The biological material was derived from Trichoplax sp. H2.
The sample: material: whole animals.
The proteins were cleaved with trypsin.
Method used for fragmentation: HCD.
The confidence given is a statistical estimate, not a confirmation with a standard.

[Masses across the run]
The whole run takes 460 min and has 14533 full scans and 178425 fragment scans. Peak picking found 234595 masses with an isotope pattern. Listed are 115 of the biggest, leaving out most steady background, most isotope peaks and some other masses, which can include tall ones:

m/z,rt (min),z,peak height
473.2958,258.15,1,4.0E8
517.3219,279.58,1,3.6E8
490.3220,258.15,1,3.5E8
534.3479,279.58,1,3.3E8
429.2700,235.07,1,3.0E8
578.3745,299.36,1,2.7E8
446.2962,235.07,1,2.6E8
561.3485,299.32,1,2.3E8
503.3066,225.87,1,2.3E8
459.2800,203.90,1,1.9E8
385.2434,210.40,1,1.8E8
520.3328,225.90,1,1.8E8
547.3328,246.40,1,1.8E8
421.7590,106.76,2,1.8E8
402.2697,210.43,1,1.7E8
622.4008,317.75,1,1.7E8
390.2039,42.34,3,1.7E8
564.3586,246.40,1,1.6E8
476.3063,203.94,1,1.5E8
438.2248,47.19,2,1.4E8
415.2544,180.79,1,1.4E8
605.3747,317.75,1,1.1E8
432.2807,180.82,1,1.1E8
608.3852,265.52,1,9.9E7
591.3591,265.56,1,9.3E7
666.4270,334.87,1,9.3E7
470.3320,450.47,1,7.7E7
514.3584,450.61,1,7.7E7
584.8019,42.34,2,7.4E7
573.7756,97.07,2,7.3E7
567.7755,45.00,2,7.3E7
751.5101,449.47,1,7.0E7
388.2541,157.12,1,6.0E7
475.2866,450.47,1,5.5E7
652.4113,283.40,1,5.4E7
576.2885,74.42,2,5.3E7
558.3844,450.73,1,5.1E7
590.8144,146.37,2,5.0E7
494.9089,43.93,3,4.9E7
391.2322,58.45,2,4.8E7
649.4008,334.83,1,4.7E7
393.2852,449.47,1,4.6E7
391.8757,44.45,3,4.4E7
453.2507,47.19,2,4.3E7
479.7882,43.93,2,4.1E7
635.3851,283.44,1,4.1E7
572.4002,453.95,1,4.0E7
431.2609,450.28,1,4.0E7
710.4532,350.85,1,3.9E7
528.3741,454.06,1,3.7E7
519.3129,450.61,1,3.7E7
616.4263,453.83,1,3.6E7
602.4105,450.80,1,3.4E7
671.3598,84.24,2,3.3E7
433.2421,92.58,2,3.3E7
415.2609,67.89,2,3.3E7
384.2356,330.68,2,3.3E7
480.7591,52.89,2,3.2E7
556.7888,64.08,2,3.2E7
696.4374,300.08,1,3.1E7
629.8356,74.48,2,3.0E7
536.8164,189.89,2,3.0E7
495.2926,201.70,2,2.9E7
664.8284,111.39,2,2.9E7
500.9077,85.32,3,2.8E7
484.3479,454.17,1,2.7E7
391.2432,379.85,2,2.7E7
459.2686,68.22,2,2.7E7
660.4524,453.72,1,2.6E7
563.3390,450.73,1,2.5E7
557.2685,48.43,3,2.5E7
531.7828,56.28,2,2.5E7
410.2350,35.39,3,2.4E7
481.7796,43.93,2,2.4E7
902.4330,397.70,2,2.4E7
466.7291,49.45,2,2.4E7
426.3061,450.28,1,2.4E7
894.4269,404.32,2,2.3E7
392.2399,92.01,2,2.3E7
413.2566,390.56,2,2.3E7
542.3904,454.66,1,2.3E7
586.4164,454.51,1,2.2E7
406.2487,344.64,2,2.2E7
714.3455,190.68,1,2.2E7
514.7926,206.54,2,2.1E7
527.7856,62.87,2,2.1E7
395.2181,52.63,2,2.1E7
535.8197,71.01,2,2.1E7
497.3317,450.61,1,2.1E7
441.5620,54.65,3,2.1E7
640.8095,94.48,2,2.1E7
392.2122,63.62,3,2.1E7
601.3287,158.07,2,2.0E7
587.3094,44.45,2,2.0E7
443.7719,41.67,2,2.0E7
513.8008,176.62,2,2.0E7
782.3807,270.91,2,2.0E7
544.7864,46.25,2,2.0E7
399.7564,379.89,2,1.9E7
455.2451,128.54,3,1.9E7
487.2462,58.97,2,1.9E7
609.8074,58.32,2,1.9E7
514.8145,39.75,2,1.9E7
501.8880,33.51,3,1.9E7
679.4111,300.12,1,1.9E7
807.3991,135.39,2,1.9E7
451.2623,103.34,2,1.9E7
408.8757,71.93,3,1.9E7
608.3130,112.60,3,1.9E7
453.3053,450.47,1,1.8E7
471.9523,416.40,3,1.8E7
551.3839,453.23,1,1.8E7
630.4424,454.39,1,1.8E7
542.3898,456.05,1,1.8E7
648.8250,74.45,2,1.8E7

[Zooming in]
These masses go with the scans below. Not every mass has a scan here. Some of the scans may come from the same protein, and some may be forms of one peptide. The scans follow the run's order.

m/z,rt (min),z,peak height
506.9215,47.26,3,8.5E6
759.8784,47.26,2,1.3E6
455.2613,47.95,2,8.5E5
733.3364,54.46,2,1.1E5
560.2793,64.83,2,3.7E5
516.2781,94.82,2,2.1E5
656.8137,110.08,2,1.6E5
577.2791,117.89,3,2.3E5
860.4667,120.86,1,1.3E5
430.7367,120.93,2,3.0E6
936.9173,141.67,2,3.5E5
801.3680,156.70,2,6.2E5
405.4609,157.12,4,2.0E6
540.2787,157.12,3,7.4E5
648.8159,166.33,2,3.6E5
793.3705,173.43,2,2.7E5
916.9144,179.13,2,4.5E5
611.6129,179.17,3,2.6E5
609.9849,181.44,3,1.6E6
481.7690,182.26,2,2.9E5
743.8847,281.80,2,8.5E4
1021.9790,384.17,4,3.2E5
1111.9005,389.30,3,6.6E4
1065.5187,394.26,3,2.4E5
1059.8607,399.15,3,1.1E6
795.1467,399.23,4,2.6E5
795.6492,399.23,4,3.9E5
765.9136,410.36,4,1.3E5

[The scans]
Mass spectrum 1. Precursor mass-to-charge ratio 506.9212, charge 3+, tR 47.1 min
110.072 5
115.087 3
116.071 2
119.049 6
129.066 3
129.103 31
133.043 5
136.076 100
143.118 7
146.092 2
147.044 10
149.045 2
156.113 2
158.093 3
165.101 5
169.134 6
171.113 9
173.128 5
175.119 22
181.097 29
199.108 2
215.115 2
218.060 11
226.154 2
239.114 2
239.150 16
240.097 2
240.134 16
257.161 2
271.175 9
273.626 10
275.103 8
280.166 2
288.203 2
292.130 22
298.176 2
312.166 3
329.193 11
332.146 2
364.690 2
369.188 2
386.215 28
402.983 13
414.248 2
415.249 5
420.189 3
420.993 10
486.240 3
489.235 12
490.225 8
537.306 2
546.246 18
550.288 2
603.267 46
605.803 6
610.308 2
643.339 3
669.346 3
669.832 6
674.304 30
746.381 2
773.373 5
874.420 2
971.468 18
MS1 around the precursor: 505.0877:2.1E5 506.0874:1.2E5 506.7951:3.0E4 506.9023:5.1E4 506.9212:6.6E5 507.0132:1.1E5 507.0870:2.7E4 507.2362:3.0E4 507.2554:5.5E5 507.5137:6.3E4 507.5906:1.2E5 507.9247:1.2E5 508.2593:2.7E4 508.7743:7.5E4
Peptide: YQQKPTVAGC[+57.0215]GPGR - 0.99
From: Galactokinase (TRIADDRAFT_53667, B3RPU6, Trichoplax adhaerens)
Identified fragments: int. AG 129.066, C(cam) immonium 133.043, Y immonium 136.076, int. VA-28 143.118, y1-17 158.093, y3^2 165.101, int. VA 171.113, y1 175.119, int. PT-18 181.097, int. PT 199.108, y2-17 215.115, int. GC[+57.0215] 218.060, int. KP 226.154, int. QK 257.161, y5^2 273.626, b2-17 275.103, int. PTV-18 280.166, b2 292.130, int. PTV 298.176, y3-17 312.166, y3 329.193, b6-18^2 364.690, y4-17 369.188, y4 386.215, b3 420.189, y10^2 486.240, y5 546.246, y11^2 550.288, y6 603.267, y12-17^2 605.803, y13-18^2 669.346, y13-17^2 669.832, y7 674.304, b6 746.381, y8 773.373, y9 874.420, y10 971.468

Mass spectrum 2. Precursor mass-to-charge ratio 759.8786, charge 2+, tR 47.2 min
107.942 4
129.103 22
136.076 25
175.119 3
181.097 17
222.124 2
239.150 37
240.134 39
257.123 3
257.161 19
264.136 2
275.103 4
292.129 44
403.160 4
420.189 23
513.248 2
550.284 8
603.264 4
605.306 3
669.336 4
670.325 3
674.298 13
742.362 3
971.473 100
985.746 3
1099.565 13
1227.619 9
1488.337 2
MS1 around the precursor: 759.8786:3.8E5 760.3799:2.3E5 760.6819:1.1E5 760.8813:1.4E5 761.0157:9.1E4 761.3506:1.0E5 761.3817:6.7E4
The same neutral mass as scan 1, at another charge and at about the same time. Recurring here: scan 1's b2, b3, y1, y6, y7, y10 and y11^2.
Peptide: YQQKPTVAGC[+57.0215]GPGR - 0.90
From: Galactokinase (TRIADDRAFT_53667, B3RPU6, Trichoplax adhaerens)
Identified fragments: Y immonium 136.076, y1 175.119, int. QQ 257.123, int. QK 257.161, a2 264.136, b2-17 275.103, b2 292.129, b3-17 403.160, b3 420.189, y11^2 550.284, y6 603.264, y12-18^2 605.306, y13-18^2 669.336, y7 674.298, y10 971.473, y11 1099.565, y12 1227.619

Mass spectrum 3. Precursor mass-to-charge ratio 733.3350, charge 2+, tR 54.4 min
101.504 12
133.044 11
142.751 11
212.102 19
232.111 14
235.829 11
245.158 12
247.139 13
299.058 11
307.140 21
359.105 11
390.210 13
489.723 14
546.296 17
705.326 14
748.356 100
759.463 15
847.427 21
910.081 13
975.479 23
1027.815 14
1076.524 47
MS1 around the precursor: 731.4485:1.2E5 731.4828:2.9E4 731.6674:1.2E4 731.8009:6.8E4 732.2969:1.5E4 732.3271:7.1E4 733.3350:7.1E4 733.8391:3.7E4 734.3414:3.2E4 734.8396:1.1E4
Peptide: GTAC[+57.0215]TQVSDGVQSR - 0.90
From: Arrestin C-terminal-like domain-containing protein (TRIADDRAFT_56649, B3RYR4, Trichoplax adhaerens)
Identified fragments: C(cam) immonium 133.044, b3-18 212.102, y3 390.210, y5 546.296, y7 748.356, y8 847.427, y9 975.479, y10 1076.524

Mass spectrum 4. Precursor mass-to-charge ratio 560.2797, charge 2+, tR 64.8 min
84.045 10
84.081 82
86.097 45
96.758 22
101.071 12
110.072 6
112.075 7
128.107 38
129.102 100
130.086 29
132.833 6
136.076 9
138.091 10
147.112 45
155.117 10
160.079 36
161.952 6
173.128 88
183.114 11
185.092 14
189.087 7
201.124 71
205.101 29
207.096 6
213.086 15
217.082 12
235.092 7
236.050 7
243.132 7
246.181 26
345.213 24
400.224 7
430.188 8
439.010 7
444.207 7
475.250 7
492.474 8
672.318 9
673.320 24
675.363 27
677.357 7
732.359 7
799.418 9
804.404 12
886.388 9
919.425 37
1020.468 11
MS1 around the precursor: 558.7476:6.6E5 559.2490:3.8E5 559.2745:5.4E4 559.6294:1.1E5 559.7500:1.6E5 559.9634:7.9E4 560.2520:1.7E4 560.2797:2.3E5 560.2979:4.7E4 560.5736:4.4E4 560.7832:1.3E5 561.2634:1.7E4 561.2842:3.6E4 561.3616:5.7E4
Peptide: VTDESINDVK - 0.99
From: Caffeoyl-CoA O-methyltransferase (TRIADDRAFT_33799, B3SD94, Trichoplax adhaerens)
Identified fragments: E-18 immonium 84.045, K-17 immonium 84.081, L/I immonium 86.097, y1-18 129.102, y1-17 130.086, y1 147.112, a2 173.128, b2-18 183.114, int. TD-28 189.087, b2 201.124, int. TD 217.082, y2 246.181, int. SIND 430.188, int. ESIN 444.207, y4 475.250, y6 675.363, y7 804.404, y8 919.425, y9 1020.468

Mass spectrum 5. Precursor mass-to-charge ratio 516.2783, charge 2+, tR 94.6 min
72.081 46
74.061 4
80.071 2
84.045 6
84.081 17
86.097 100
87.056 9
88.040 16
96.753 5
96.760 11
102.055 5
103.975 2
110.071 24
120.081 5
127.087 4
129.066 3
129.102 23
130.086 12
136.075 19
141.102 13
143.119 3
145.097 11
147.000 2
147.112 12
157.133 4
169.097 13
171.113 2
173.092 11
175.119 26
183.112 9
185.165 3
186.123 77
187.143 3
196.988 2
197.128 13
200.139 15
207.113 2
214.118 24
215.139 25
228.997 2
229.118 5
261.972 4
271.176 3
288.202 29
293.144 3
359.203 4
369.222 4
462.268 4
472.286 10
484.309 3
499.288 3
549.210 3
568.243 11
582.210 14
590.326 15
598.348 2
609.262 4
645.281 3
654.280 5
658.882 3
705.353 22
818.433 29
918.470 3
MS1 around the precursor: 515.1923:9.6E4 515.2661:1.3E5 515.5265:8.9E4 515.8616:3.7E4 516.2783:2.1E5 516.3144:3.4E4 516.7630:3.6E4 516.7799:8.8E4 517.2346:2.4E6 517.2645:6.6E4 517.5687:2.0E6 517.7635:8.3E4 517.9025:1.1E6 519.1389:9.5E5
Peptide: NVIDQSSLR - 0.99
From: ArsA/GET3 Anion-transporting ATPase-like domain-containing protein (TRIADDRAFT_57863, B3S1S0, Trichoplax adhaerens)
Identified fragments: V immonium 72.081, Q-17 immonium 84.045, L/I immonium 86.097, a1 87.056, D immonium 88.040, y1 175.119, a2 186.123, b2 214.118, int. ID 229.118, y2-17 271.176, y2 288.202, y4 462.268, y5 590.326, y6 705.353, y7 818.433

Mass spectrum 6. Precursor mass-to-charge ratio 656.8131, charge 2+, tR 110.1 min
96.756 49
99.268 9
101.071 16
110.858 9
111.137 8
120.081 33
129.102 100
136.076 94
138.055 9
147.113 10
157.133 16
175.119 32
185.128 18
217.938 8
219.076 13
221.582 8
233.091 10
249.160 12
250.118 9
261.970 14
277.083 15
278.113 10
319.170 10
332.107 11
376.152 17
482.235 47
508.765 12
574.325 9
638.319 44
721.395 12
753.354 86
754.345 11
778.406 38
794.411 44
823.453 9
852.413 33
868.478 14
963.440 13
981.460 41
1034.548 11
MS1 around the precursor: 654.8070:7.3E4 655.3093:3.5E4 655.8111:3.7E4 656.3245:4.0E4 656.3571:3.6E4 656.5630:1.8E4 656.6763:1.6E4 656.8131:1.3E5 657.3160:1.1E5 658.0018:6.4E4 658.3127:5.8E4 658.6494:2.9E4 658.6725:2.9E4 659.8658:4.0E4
Peptide: LAM[+15.9949]EVDGVYGSR - 0.99
From: Galactokinase (TRIADDRAFT_53667, B3RPU6, Trichoplax adhaerens)
Identified fragments: Y immonium 136.076, a2 157.133, y1 175.119, b2 185.128, int. M[+15.9949]E 277.083, y3 319.170, int. M[+15.9949]EV 376.152, y4 482.235, y6 638.319, y7 753.354, y8 852.413, y9-18 963.440, y9 981.460

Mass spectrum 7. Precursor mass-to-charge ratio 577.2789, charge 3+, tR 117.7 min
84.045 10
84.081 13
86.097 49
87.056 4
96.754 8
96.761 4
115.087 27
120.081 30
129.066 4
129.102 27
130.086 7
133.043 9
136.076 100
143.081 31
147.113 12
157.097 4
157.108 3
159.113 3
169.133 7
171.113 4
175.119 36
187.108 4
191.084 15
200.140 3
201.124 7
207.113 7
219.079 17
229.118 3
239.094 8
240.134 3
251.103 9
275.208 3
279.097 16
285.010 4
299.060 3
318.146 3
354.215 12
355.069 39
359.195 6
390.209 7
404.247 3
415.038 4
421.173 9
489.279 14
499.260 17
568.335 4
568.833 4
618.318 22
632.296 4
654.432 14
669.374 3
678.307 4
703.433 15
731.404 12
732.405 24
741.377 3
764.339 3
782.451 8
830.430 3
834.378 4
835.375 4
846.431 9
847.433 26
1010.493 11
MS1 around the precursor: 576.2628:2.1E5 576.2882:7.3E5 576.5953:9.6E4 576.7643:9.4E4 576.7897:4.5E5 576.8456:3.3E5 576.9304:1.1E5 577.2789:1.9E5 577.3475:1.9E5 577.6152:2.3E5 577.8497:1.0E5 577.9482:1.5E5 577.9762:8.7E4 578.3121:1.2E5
Peptide: M[+15.9949]TGGGFGGC[+57.0215]SVSLVEKK - 0.90
From: Galactokinase (TRIADDRAFT_53667, B3RPU6, Trichoplax adhaerens)
Identified fragments: E-18 immonium 84.045, K-17 immonium 84.081, L/I immonium 86.097, F immonium 120.081, y1-18 129.102, y1-17 130.086, C(cam) immonium 133.043, y1 147.113, y2 275.208, y3 404.247, y6 703.433, y15^2 741.377
Further peaks fit a co-eluting peptide: AAYDIEVNTR, charge 2, m/z 576.29; its peaks: b2 143.081, y1 175.119, y3 390.209, b4 421.173, y4 489.279, y5 618.318, y6 731.404, y7 846.431

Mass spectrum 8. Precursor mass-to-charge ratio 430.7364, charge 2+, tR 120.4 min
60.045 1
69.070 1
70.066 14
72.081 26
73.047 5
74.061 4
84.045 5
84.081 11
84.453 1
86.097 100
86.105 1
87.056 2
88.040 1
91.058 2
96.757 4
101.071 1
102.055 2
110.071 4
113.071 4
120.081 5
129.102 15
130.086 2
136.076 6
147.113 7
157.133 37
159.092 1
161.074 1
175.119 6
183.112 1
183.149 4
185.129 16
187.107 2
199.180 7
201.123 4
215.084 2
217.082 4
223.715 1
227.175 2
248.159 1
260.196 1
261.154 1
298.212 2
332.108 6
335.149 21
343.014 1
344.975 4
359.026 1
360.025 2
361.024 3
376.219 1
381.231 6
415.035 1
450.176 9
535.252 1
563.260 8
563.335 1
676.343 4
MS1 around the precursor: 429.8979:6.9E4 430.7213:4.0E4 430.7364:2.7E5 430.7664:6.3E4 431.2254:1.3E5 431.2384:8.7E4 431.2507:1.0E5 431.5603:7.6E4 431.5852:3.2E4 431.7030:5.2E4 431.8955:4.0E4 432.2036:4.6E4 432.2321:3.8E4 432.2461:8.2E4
Peptide: ALLIDC[+57.0215]R - 0.98
From: Galactokinase (TRIADDRAFT_53667, B3RPU6, Trichoplax adhaerens)
Identified fragments: L/I immonium 86.097, D immonium 88.040, a2 157.133, y1 175.119, b2 185.129, int. LL-28 199.180, int. LL 227.175, b3 298.212, y2 335.149, y3 450.176, y4 563.260, y5 676.343

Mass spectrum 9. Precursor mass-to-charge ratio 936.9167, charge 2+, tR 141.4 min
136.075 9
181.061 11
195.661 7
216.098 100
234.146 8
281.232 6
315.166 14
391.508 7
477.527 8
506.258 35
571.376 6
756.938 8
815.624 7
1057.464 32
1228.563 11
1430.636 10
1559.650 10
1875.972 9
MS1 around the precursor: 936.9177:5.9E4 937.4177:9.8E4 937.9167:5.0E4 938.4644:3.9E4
Peptide: unknown

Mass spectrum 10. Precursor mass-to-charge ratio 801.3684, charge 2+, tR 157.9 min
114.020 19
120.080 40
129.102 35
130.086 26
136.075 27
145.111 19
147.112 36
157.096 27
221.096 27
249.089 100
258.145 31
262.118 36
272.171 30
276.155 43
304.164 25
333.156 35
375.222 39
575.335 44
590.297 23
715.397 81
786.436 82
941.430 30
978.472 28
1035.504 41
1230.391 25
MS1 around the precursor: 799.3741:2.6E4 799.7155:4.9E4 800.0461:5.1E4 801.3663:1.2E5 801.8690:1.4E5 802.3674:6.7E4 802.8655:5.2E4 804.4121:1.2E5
Against scan 7, the neutral mass is about 128.09 Da lighter. Recurring here: that scan's y1. Shifted by that mass: that scan's y3 to 276.155 (y2 here), y6 to 575.335 (y5 here).
Peptide: M[+15.9949]TGGGFGGC[+57.0215]SVSLVEK - 0.90
From: Galactokinase (TRIADDRAFT_53667, B3RPU6, Trichoplax adhaerens)
Identified fragments: F immonium 120.080, y1-18 129.102, y1-17 130.086, y1 147.112, a2 221.096, b2 249.089, y2-18 258.145, int. GGF 262.118, y2 276.155, y3 375.222, y5 575.335, y9 978.472, y10 1035.504

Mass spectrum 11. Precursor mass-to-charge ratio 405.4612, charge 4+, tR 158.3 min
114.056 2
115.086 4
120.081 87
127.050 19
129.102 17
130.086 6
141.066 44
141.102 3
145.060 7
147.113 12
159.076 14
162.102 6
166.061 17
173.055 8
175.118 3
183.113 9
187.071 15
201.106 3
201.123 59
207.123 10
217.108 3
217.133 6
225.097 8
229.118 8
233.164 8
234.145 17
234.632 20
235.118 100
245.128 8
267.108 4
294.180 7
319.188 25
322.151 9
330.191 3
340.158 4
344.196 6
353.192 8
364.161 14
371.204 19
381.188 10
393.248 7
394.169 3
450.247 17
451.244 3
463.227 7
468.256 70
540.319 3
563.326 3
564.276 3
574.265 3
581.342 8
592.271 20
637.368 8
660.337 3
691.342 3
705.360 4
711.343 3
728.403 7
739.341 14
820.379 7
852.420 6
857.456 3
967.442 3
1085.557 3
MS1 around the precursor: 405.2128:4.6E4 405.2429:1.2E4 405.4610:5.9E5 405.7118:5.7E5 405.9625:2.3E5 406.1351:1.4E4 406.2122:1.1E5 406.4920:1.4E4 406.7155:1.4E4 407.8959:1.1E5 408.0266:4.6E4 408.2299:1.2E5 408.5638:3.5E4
Peptide: ADLPHEVEFLPHSK - 0.99
From: Galactokinase (TRIADDRAFT_53667, B3RPU6, Trichoplax adhaerens)
Identified fragments: F immonium 120.081, y1-18 129.102, y1-17 130.086, y1 147.113, a2 159.076, b2 187.071, y2 234.145, y4^2 234.632, int. PHS 322.151, y3-18 353.192, int. PHE 364.161, y3 371.204, y4-18 450.247, int. DLPH 463.227, y4 468.256, y5-18 563.326, y5 581.342, int. PHEVE 592.271, y11^2 660.337, y6 728.403, int. PHEVEF 739.341, y7 857.456, y9 1085.557

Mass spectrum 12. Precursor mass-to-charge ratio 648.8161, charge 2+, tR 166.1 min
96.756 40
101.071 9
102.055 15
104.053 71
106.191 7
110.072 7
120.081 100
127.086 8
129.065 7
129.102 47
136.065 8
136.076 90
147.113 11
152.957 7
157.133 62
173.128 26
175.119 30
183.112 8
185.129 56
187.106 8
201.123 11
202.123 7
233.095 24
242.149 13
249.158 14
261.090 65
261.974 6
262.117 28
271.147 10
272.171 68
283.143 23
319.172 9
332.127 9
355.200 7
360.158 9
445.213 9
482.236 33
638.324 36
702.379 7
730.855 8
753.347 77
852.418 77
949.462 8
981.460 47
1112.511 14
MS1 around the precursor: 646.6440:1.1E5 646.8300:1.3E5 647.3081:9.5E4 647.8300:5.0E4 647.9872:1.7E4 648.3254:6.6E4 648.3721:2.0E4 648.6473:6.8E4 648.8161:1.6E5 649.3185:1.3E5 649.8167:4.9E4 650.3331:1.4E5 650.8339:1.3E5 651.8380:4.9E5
Compared with scan 6, this peptide measures about 15.99 Da lighter. Shared peaks include scan 6's b2, y1, y3, y4, y6, y7, y8 and y9.
Peptide: LAMEVDGVYGSR - 0.99
From: Galactokinase (TRIADDRAFT_53667, B3RPU6, Trichoplax adhaerens)
Identified fragments: E immonium 102.055, M immonium 104.053, Y immonium 136.076, a2 157.133, y1 175.119, b2 185.129, int. ME-28 233.095, int. ME 261.090, y3 319.172, int. AME 332.127, int. MEV 360.158, b4 445.213, y4 482.236, y6 638.324, y7 753.347, y8 852.418, y9 981.460, y10 1112.511

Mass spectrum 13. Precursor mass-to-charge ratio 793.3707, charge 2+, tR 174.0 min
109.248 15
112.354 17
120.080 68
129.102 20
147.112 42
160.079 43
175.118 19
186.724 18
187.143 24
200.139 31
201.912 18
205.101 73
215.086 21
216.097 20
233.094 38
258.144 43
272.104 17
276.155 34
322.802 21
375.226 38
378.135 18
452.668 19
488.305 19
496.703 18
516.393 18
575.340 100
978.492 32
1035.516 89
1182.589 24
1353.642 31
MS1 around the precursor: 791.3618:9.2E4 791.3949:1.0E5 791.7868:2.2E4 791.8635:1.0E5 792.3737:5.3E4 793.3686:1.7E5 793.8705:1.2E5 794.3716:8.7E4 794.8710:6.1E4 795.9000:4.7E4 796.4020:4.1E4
Compared with scan 10, the neutral mass is about 16.00 Da lighter. The peaks in common include scan 10's y1, y2, y3, y5, y9 and y10. Shifted by that mass: scan 10's b2 to 233.094.
Peptide: MTGGGFGGC[+57.0215]SVSLVEK - 0.99
From: Galactokinase (TRIADDRAFT_53667, B3RPU6, Trichoplax adhaerens)
Identified fragments: F immonium 120.080, y1-18 129.102, y1 147.112, a2 205.101, b2-18 215.086, int. TGG 216.097, b2 233.094, y2-18 258.144, b3-18 272.104, y2 276.155, y3 375.226, y4 488.305, y5 575.340, y9 978.492, y10 1035.516, y11 1182.589, y14 1353.642

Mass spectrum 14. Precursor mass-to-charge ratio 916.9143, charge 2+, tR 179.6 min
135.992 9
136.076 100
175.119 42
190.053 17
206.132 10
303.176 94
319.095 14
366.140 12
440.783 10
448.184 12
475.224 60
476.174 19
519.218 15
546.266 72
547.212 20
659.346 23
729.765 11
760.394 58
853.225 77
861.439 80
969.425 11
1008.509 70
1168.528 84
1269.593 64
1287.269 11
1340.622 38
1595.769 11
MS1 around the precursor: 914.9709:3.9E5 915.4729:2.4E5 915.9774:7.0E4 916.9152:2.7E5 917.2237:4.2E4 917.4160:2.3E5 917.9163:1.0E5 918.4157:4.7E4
Peptide: AGYSNATC[+57.0215]FTTLAGDGAR - 0.99
From: Galactokinase (TRIADDRAFT_53667, B3RPU6, Trichoplax adhaerens)
Identified fragments: Y immonium 136.076, y1 175.119, y3 303.176, y5 475.224, b5-17 476.174, y6 546.266, b6-17 547.212, y7 659.346, y8 760.394, y9 861.439, y10 1008.509, y11 1168.528, y12 1269.593, y13 1340.622

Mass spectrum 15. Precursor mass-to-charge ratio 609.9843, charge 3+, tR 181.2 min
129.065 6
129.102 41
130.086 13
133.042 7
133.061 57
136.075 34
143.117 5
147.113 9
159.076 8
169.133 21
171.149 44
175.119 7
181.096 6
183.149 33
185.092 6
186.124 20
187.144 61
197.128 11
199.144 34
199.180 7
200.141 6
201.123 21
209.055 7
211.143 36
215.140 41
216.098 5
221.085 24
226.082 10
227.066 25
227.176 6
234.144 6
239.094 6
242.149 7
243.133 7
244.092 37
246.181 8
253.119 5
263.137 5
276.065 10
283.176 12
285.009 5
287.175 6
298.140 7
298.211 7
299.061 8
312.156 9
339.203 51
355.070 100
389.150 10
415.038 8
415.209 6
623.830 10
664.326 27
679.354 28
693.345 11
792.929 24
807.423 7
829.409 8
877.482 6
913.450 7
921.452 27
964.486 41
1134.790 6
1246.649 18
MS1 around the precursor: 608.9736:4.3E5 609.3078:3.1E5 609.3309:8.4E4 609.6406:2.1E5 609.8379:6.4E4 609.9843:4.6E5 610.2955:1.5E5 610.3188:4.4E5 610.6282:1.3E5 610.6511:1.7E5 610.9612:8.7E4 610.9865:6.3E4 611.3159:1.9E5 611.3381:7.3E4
Peptide: DQPLQPGKPSWANYVK - 0.90
From: Galactokinase (TRIADDRAFT_53667, B3RPU6, Trichoplax adhaerens)
Identified fragments: y1-18 129.102, y1-17 130.086, Y immonium 136.075, y1 147.113, a2 216.098, b2-18 226.082, b2-17 227.066, b2 244.092, y2 246.181, int. PGK 283.176, int. QPL 339.203, y11^2 623.830, y14^2 792.929, y8 964.486, y11 1246.649

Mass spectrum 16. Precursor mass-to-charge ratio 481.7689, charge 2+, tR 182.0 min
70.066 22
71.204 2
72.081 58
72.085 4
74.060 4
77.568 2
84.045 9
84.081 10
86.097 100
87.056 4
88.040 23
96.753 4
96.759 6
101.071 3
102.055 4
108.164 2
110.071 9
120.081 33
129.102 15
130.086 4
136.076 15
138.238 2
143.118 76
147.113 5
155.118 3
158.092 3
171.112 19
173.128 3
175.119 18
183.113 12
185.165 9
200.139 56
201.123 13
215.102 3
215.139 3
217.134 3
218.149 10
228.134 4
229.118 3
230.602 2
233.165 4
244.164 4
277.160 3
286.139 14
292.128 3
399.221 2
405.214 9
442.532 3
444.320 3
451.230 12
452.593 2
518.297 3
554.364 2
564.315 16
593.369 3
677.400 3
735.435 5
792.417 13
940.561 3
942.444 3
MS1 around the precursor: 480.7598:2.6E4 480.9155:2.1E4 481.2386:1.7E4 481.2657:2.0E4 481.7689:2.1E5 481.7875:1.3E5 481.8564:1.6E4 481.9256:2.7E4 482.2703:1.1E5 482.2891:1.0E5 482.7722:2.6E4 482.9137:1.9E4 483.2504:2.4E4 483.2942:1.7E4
Peptide: AVDIIFER - 0.98
From: Galactokinase (TRIADDRAFT_53667, B3RPU6, Trichoplax adhaerens)
Identified fragments: V immonium 72.081, E-18 immonium 84.045, L/I immonium 86.097, D immonium 88.040, E immonium 102.055, F immonium 120.081, a2 143.118, y1-17 158.092, b2 171.112, y1 175.119, int. DI-28 201.123, int. VD 215.102, int. DI 229.118, b3 286.139, b4 399.221, y3 451.230, y4 564.315, y5 677.400, y6 792.417

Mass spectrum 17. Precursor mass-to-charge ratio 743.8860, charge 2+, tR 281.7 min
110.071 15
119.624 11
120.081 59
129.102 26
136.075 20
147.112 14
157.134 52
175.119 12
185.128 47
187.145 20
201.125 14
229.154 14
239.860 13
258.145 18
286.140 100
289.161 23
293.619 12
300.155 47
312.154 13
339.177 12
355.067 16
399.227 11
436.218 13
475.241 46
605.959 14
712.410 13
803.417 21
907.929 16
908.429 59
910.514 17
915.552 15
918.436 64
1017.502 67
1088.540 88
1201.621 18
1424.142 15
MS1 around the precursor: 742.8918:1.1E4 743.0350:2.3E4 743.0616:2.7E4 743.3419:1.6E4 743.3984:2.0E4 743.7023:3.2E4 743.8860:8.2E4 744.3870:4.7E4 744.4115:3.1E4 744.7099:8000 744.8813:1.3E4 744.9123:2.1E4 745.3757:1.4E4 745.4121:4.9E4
Peptide: DGIIAVDNTIWGGR - 0.99
From: Caffeoyl-CoA O-methyltransferase (TRIADDRAFT_33799, B3SD94, Trichoplax adhaerens)
Identified fragments: int. IA-28 157.134, y1 175.119, int. IA 185.128, a3 258.145, b3 286.140, y3 289.161, b4 399.227, y4 475.241, y7 803.417, y8 918.436, y9 1017.502, y10 1088.540, y11 1201.621

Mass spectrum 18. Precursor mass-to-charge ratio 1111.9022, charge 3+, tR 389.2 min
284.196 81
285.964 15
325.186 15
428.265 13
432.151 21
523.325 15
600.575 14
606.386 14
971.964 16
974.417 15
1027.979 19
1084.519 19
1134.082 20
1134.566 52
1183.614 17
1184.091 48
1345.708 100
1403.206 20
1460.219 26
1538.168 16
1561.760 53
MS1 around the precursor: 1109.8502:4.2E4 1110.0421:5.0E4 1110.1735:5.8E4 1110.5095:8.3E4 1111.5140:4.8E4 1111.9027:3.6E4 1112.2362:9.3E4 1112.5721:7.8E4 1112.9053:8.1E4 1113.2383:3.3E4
Peptide: LVAMNDPNIVVLITNTNVHHELTGSEYPSR - 0.90
From: Galactokinase (TRIADDRAFT_53667, B3RPU6, Trichoplax adhaerens)
Identified fragments: b3 284.196, int. PNI 325.186, int. AMND 432.151, int. PNIVV 523.325, y18^2 1027.979, y19^2 1084.519, y20^2 1134.082, y21^2 1183.614, y24^2 1345.708, y25^2 1403.206, y26^2 1460.219

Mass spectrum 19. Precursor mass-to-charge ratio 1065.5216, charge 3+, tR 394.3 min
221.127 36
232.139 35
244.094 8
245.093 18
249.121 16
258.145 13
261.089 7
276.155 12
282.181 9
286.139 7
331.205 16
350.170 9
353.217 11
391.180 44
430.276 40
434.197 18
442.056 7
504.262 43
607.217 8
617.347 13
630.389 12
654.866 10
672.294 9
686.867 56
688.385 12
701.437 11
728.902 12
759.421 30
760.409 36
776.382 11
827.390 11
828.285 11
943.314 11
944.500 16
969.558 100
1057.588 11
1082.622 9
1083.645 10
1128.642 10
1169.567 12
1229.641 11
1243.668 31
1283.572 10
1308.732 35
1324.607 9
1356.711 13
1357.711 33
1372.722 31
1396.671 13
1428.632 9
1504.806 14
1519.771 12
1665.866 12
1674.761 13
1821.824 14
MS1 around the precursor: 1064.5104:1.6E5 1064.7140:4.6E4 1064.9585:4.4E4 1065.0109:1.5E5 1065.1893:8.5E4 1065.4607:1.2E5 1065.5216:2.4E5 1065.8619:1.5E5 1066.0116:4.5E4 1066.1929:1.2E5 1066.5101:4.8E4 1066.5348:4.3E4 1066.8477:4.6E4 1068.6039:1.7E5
Peptide: VNLIGEHTDYNDGFVFPM[+15.9949]ALQDATVVVGR picked at isotope +1 - 0.85 or other - 0.15
From: Galactokinase (TRIADDRAFT_53667, B3RPU6, Trichoplax adhaerens)
Identified fragments: y2 232.139, y3 331.205, y4 430.276, y6 630.389, y13-64^2 654.866, int. PM[+15.9949]ALQD 672.294, y13^2 686.867, y7 701.437, y14^2 760.409, y9 944.500, y10 1057.588, y11 1128.642, b24-17^2 1324.607, y13 1372.722, b13 1428.632, y14 1519.771, b15 1674.761, b16 1821.824

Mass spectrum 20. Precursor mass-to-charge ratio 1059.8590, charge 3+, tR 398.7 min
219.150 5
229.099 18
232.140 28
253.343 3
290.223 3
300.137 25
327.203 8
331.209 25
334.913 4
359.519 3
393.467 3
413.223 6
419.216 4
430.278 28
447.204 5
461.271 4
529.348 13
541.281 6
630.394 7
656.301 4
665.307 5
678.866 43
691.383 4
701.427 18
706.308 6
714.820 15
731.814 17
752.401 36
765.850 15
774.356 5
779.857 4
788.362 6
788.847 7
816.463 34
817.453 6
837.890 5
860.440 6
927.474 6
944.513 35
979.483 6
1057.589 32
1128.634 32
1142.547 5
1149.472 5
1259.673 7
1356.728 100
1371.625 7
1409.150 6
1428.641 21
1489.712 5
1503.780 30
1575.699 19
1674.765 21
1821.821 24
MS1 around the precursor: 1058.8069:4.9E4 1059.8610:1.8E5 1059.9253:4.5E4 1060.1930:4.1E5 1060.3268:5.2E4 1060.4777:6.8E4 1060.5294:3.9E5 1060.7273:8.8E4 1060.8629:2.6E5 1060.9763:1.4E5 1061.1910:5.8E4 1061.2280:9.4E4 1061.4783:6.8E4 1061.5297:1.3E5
Peptide: VNLIGEHTDYNDGFVFPMALQDATVVVGR - 0.99
From: Galactokinase (TRIADDRAFT_53667, B3RPU6, Trichoplax adhaerens)
Identified fragments: int. PM 229.099, y2 232.140, int. PMA 300.137, b3 327.203, y3 331.209, int. PMAL 413.223, y4 430.278, int. FPMA 447.204, y5 529.348, int. PMALQ 541.281, y6 630.394, y13^2 678.866, y7 701.427, b13-17^2 706.308, b13^2 714.820, y14^2 752.401, b14-17^2 779.857, b14^2 788.362, y8 816.463, b15^2 837.890, y9-17 927.474, y9 944.513, b9 979.483, y10 1057.589, y11 1128.634, b10 1142.547, y12 1259.673, y13 1356.728, b12 1371.625, b13 1428.641, y14 1503.780, b14 1575.699, b15 1674.765, b16 1821.821

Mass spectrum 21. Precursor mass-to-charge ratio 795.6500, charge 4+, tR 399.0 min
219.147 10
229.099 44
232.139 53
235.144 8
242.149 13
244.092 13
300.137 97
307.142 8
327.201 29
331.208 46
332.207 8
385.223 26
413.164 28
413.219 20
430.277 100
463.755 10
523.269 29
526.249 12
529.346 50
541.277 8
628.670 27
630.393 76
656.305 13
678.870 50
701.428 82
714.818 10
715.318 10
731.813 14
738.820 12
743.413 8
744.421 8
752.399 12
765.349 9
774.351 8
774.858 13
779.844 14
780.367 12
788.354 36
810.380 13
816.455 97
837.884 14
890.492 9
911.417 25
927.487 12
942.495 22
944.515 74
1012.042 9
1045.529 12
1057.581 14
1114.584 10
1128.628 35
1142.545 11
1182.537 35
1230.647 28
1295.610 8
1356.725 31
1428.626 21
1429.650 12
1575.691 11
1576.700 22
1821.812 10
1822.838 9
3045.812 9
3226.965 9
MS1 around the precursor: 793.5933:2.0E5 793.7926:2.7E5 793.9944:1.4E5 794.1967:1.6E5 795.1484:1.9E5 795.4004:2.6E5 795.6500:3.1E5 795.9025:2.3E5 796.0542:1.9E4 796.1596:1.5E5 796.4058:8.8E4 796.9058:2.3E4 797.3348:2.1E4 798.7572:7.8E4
Peptide: VNLIGEHTDYNDGFVFPMALQDATVVVGR picked at isotope +2 - 0.99
From: Galactokinase (TRIADDRAFT_53667, B3RPU6, Trichoplax adhaerens)
Identified fragments: int. PM 229.099, y2 232.139, int. LQ 242.149, int. QD 244.092, int. PMA 300.137, b3 327.201, y3 331.208, int. PMAL 413.219, y4 430.277, y9-18^2 463.755, y5 529.346, int. PMALQ 541.277, y6 630.393, int. PMALQD 656.305, y13^2 678.870, y7 701.428, b13^2 714.818, b13^2 13C 715.318, y14^2 752.399, b14-17^2 779.844, b14^2 788.354, y8 816.455, b15^2 837.884, b16^2 911.417, y9-17 927.487, y9 944.515, y10 1057.581, y11 1128.628, b10 1142.545, y13 1356.725, b13 1428.626, b14 1575.691, b14 13C 1576.700, b16 1821.812

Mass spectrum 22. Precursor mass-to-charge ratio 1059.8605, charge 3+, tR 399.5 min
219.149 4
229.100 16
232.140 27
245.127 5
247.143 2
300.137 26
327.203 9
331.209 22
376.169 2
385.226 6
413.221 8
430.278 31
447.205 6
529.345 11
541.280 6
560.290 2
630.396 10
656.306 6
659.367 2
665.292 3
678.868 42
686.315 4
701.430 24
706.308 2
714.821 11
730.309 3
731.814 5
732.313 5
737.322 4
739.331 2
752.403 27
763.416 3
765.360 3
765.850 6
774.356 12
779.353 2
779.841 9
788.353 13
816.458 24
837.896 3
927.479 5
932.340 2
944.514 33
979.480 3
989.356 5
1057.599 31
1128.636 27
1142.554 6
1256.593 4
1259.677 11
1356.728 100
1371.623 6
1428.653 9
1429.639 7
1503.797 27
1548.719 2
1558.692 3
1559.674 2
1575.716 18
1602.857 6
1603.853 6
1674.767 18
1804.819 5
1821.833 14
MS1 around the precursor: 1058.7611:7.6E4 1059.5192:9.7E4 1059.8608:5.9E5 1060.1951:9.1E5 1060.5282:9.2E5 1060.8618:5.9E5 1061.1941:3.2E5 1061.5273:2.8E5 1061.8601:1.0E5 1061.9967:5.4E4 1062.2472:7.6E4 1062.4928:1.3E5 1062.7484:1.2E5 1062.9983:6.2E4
Same precursor as scan 20. Shared peaks include scan 20's y9, y10, y11, y12, y13, y13^2, y14 and y14^2.
Peptide: VNLIGEHTDYNDGFVFPMALQDATVVVGR - 0.99
From: Galactokinase (TRIADDRAFT_53667, B3RPU6, Trichoplax adhaerens)
Identified fragments: int. FV-28 219.149, int. PM 229.100, y2 232.140, int. FP 245.127, int. FV 247.143, int. PMA 300.137, b3 327.203, y3 331.209, int. FPM 376.169, int. PMAL 413.221, y4 430.278, int. FPMA 447.205, y5 529.345, int. PMALQ 541.280, y6 630.396, int. PMALQD 656.306, y13^2 678.868, b12^2 686.315, y7 701.430, b13-17^2 706.308, b13^2 714.821, y14^2 752.403, b7 763.416, b14-18^2 779.353, b14-17^2 779.841, b14^2 788.353, y8 816.458, b15^2 837.896, y9-17 927.479, y9 944.514, b9 979.480, y10 1057.599, y11 1128.636, b10 1142.554, b11 1256.593, y12 1259.677, y13 1356.728, b12 1371.623, b13 1428.653, y14 1503.797, b14-17 1558.692, b14 1575.716, y15 1602.857, y15 13C 1603.853, b15 1674.767, b16-17 1804.819, b16 1821.833

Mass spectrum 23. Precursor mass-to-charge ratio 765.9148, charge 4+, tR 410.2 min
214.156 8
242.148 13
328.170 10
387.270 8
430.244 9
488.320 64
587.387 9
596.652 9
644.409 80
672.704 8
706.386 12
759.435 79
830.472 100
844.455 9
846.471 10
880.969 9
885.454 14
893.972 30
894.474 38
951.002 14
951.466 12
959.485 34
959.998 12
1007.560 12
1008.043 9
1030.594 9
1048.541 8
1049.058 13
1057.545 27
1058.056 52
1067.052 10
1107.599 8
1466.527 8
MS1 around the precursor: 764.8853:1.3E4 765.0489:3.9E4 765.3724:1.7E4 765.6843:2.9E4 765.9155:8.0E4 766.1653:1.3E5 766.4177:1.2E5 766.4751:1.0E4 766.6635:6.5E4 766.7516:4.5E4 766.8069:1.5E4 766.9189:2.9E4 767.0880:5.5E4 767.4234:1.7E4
Peptide: QLNSIIKDDERVEFVMLTVADGVTLVR - 0.90
From: Caffeoyl-CoA O-methyltransferase (TRIADDRAFT_33791, B3SD99, Trichoplax adhaerens)
Identified fragments: a2 214.156, b2 242.148, y3 387.270, y4 488.320, y5 587.387, y6 644.409, b12^2 706.386, y7 759.435, y8 830.472, b15-17^2 885.454, b15^2 893.972, b15^2 13C 894.474, b16^2 959.485, y10 1030.594, b18-18^2 1057.545, b18-17^2 1058.056

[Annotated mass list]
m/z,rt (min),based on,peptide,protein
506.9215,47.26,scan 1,YQQKPTVAGC[+57.0215]GPGR,Galactokinase (B3RPU6)
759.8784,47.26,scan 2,YQQKPTVAGC[+57.0215]GPGR,Galactokinase (B3RPU6)
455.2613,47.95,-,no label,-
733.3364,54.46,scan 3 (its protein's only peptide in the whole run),GTAC[+57.0215]TQVSDGVQSR,Arrestin C-terminal-like domain-containing protein (B3RYR4) (rests on one peptide)
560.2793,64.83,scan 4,VTDESINDVK,Caffeoyl-CoA O-methyltransferase (B3SD94)
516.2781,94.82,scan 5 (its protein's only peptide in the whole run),NVIDQSSLR,ArsA/GET3 Anion-transporting ATPase-like domain-containing protein (B3S1S0) (rests on one peptide)
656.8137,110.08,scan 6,LAM[+15.9949]EVDGVYGSR,Galactokinase (B3RPU6)
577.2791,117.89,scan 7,M[+15.9949]TGGGFGGC[+57.0215]SVSLVEKK,Galactokinase (B3RPU6)
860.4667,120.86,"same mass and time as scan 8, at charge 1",ALLIDC[+57.0215]R,Galactokinase (B3RPU6)
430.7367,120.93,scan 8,ALLIDC[+57.0215]R,Galactokinase (B3RPU6)
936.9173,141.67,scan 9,no label,-
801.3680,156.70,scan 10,M[+15.9949]TGGGFGGC[+57.0215]SVSLVEK,Galactokinase (B3RPU6)
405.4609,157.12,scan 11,ADLPHEVEFLPHSK,Galactokinase (B3RPU6)
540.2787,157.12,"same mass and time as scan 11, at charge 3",ADLPHEVEFLPHSK,Galactokinase (B3RPU6)
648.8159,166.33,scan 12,LAMEVDGVYGSR,Galactokinase (B3RPU6)
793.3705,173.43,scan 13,MTGGGFGGC[+57.0215]SVSLVEK,Galactokinase (B3RPU6)
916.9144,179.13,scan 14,AGYSNATC[+57.0215]FTTLAGDGAR,Galactokinase (B3RPU6)
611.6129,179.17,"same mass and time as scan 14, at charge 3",AGYSNATC[+57.0215]FTTLAGDGAR,Galactokinase (B3RPU6)
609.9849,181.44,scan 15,DQPLQPGKPSWANYVK,Galactokinase (B3RPU6)
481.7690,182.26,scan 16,AVDIIFER,Galactokinase (B3RPU6)
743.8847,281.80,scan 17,DGIIAVDNTIWGGR,Caffeoyl-CoA O-methyltransferase (B3SD94)
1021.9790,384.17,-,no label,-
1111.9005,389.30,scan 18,LVAMNDPNIVVLITNTNVHHELTGSEYPSR,Galactokinase (B3RPU6)
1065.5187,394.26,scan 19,VNLIGEHTDYNDGFVFPM[+15.9949]ALQDATVVVGR picked at isotope +1,Galactokinase (B3RPU6)
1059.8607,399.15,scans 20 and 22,VNLIGEHTDYNDGFVFPMALQDATVVVGR,Galactokinase (B3RPU6)
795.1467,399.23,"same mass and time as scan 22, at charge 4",VNLIGEHTDYNDGFVFPMALQDATVVVGR,Galactokinase (B3RPU6)
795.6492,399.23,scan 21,VNLIGEHTDYNDGFVFPMALQDATVVVGR picked at isotope +2,Galactokinase (B3RPU6)
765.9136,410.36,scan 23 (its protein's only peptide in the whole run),QLNSIIKDDERVEFVMLTVADGVTLVR,Caffeoyl-CoA O-methyltransferase (B3SD99) (rests on one peptide)

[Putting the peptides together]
- Scans 1, 2, 6, 7, 8, 10, 11, 12, 13, 14, 15, 16, 18, 19, 20, 21 and 22: 11 peptides of Galactokinase (TRIADDRAFT_53667, B3RPU6, Trichoplax adhaerens). These scans cover residues 2-9, 18-60, 76-105, 193-199, 205-234, 327-355 and 366-383 of its 390 residues.
- Scans 4 and 17: 2 peptides of Caffeoyl-CoA O-methyltransferase (TRIADDRAFT_33799, B3SD94, Trichoplax adhaerens). These scans cover residues 160-183 of its 217 residues.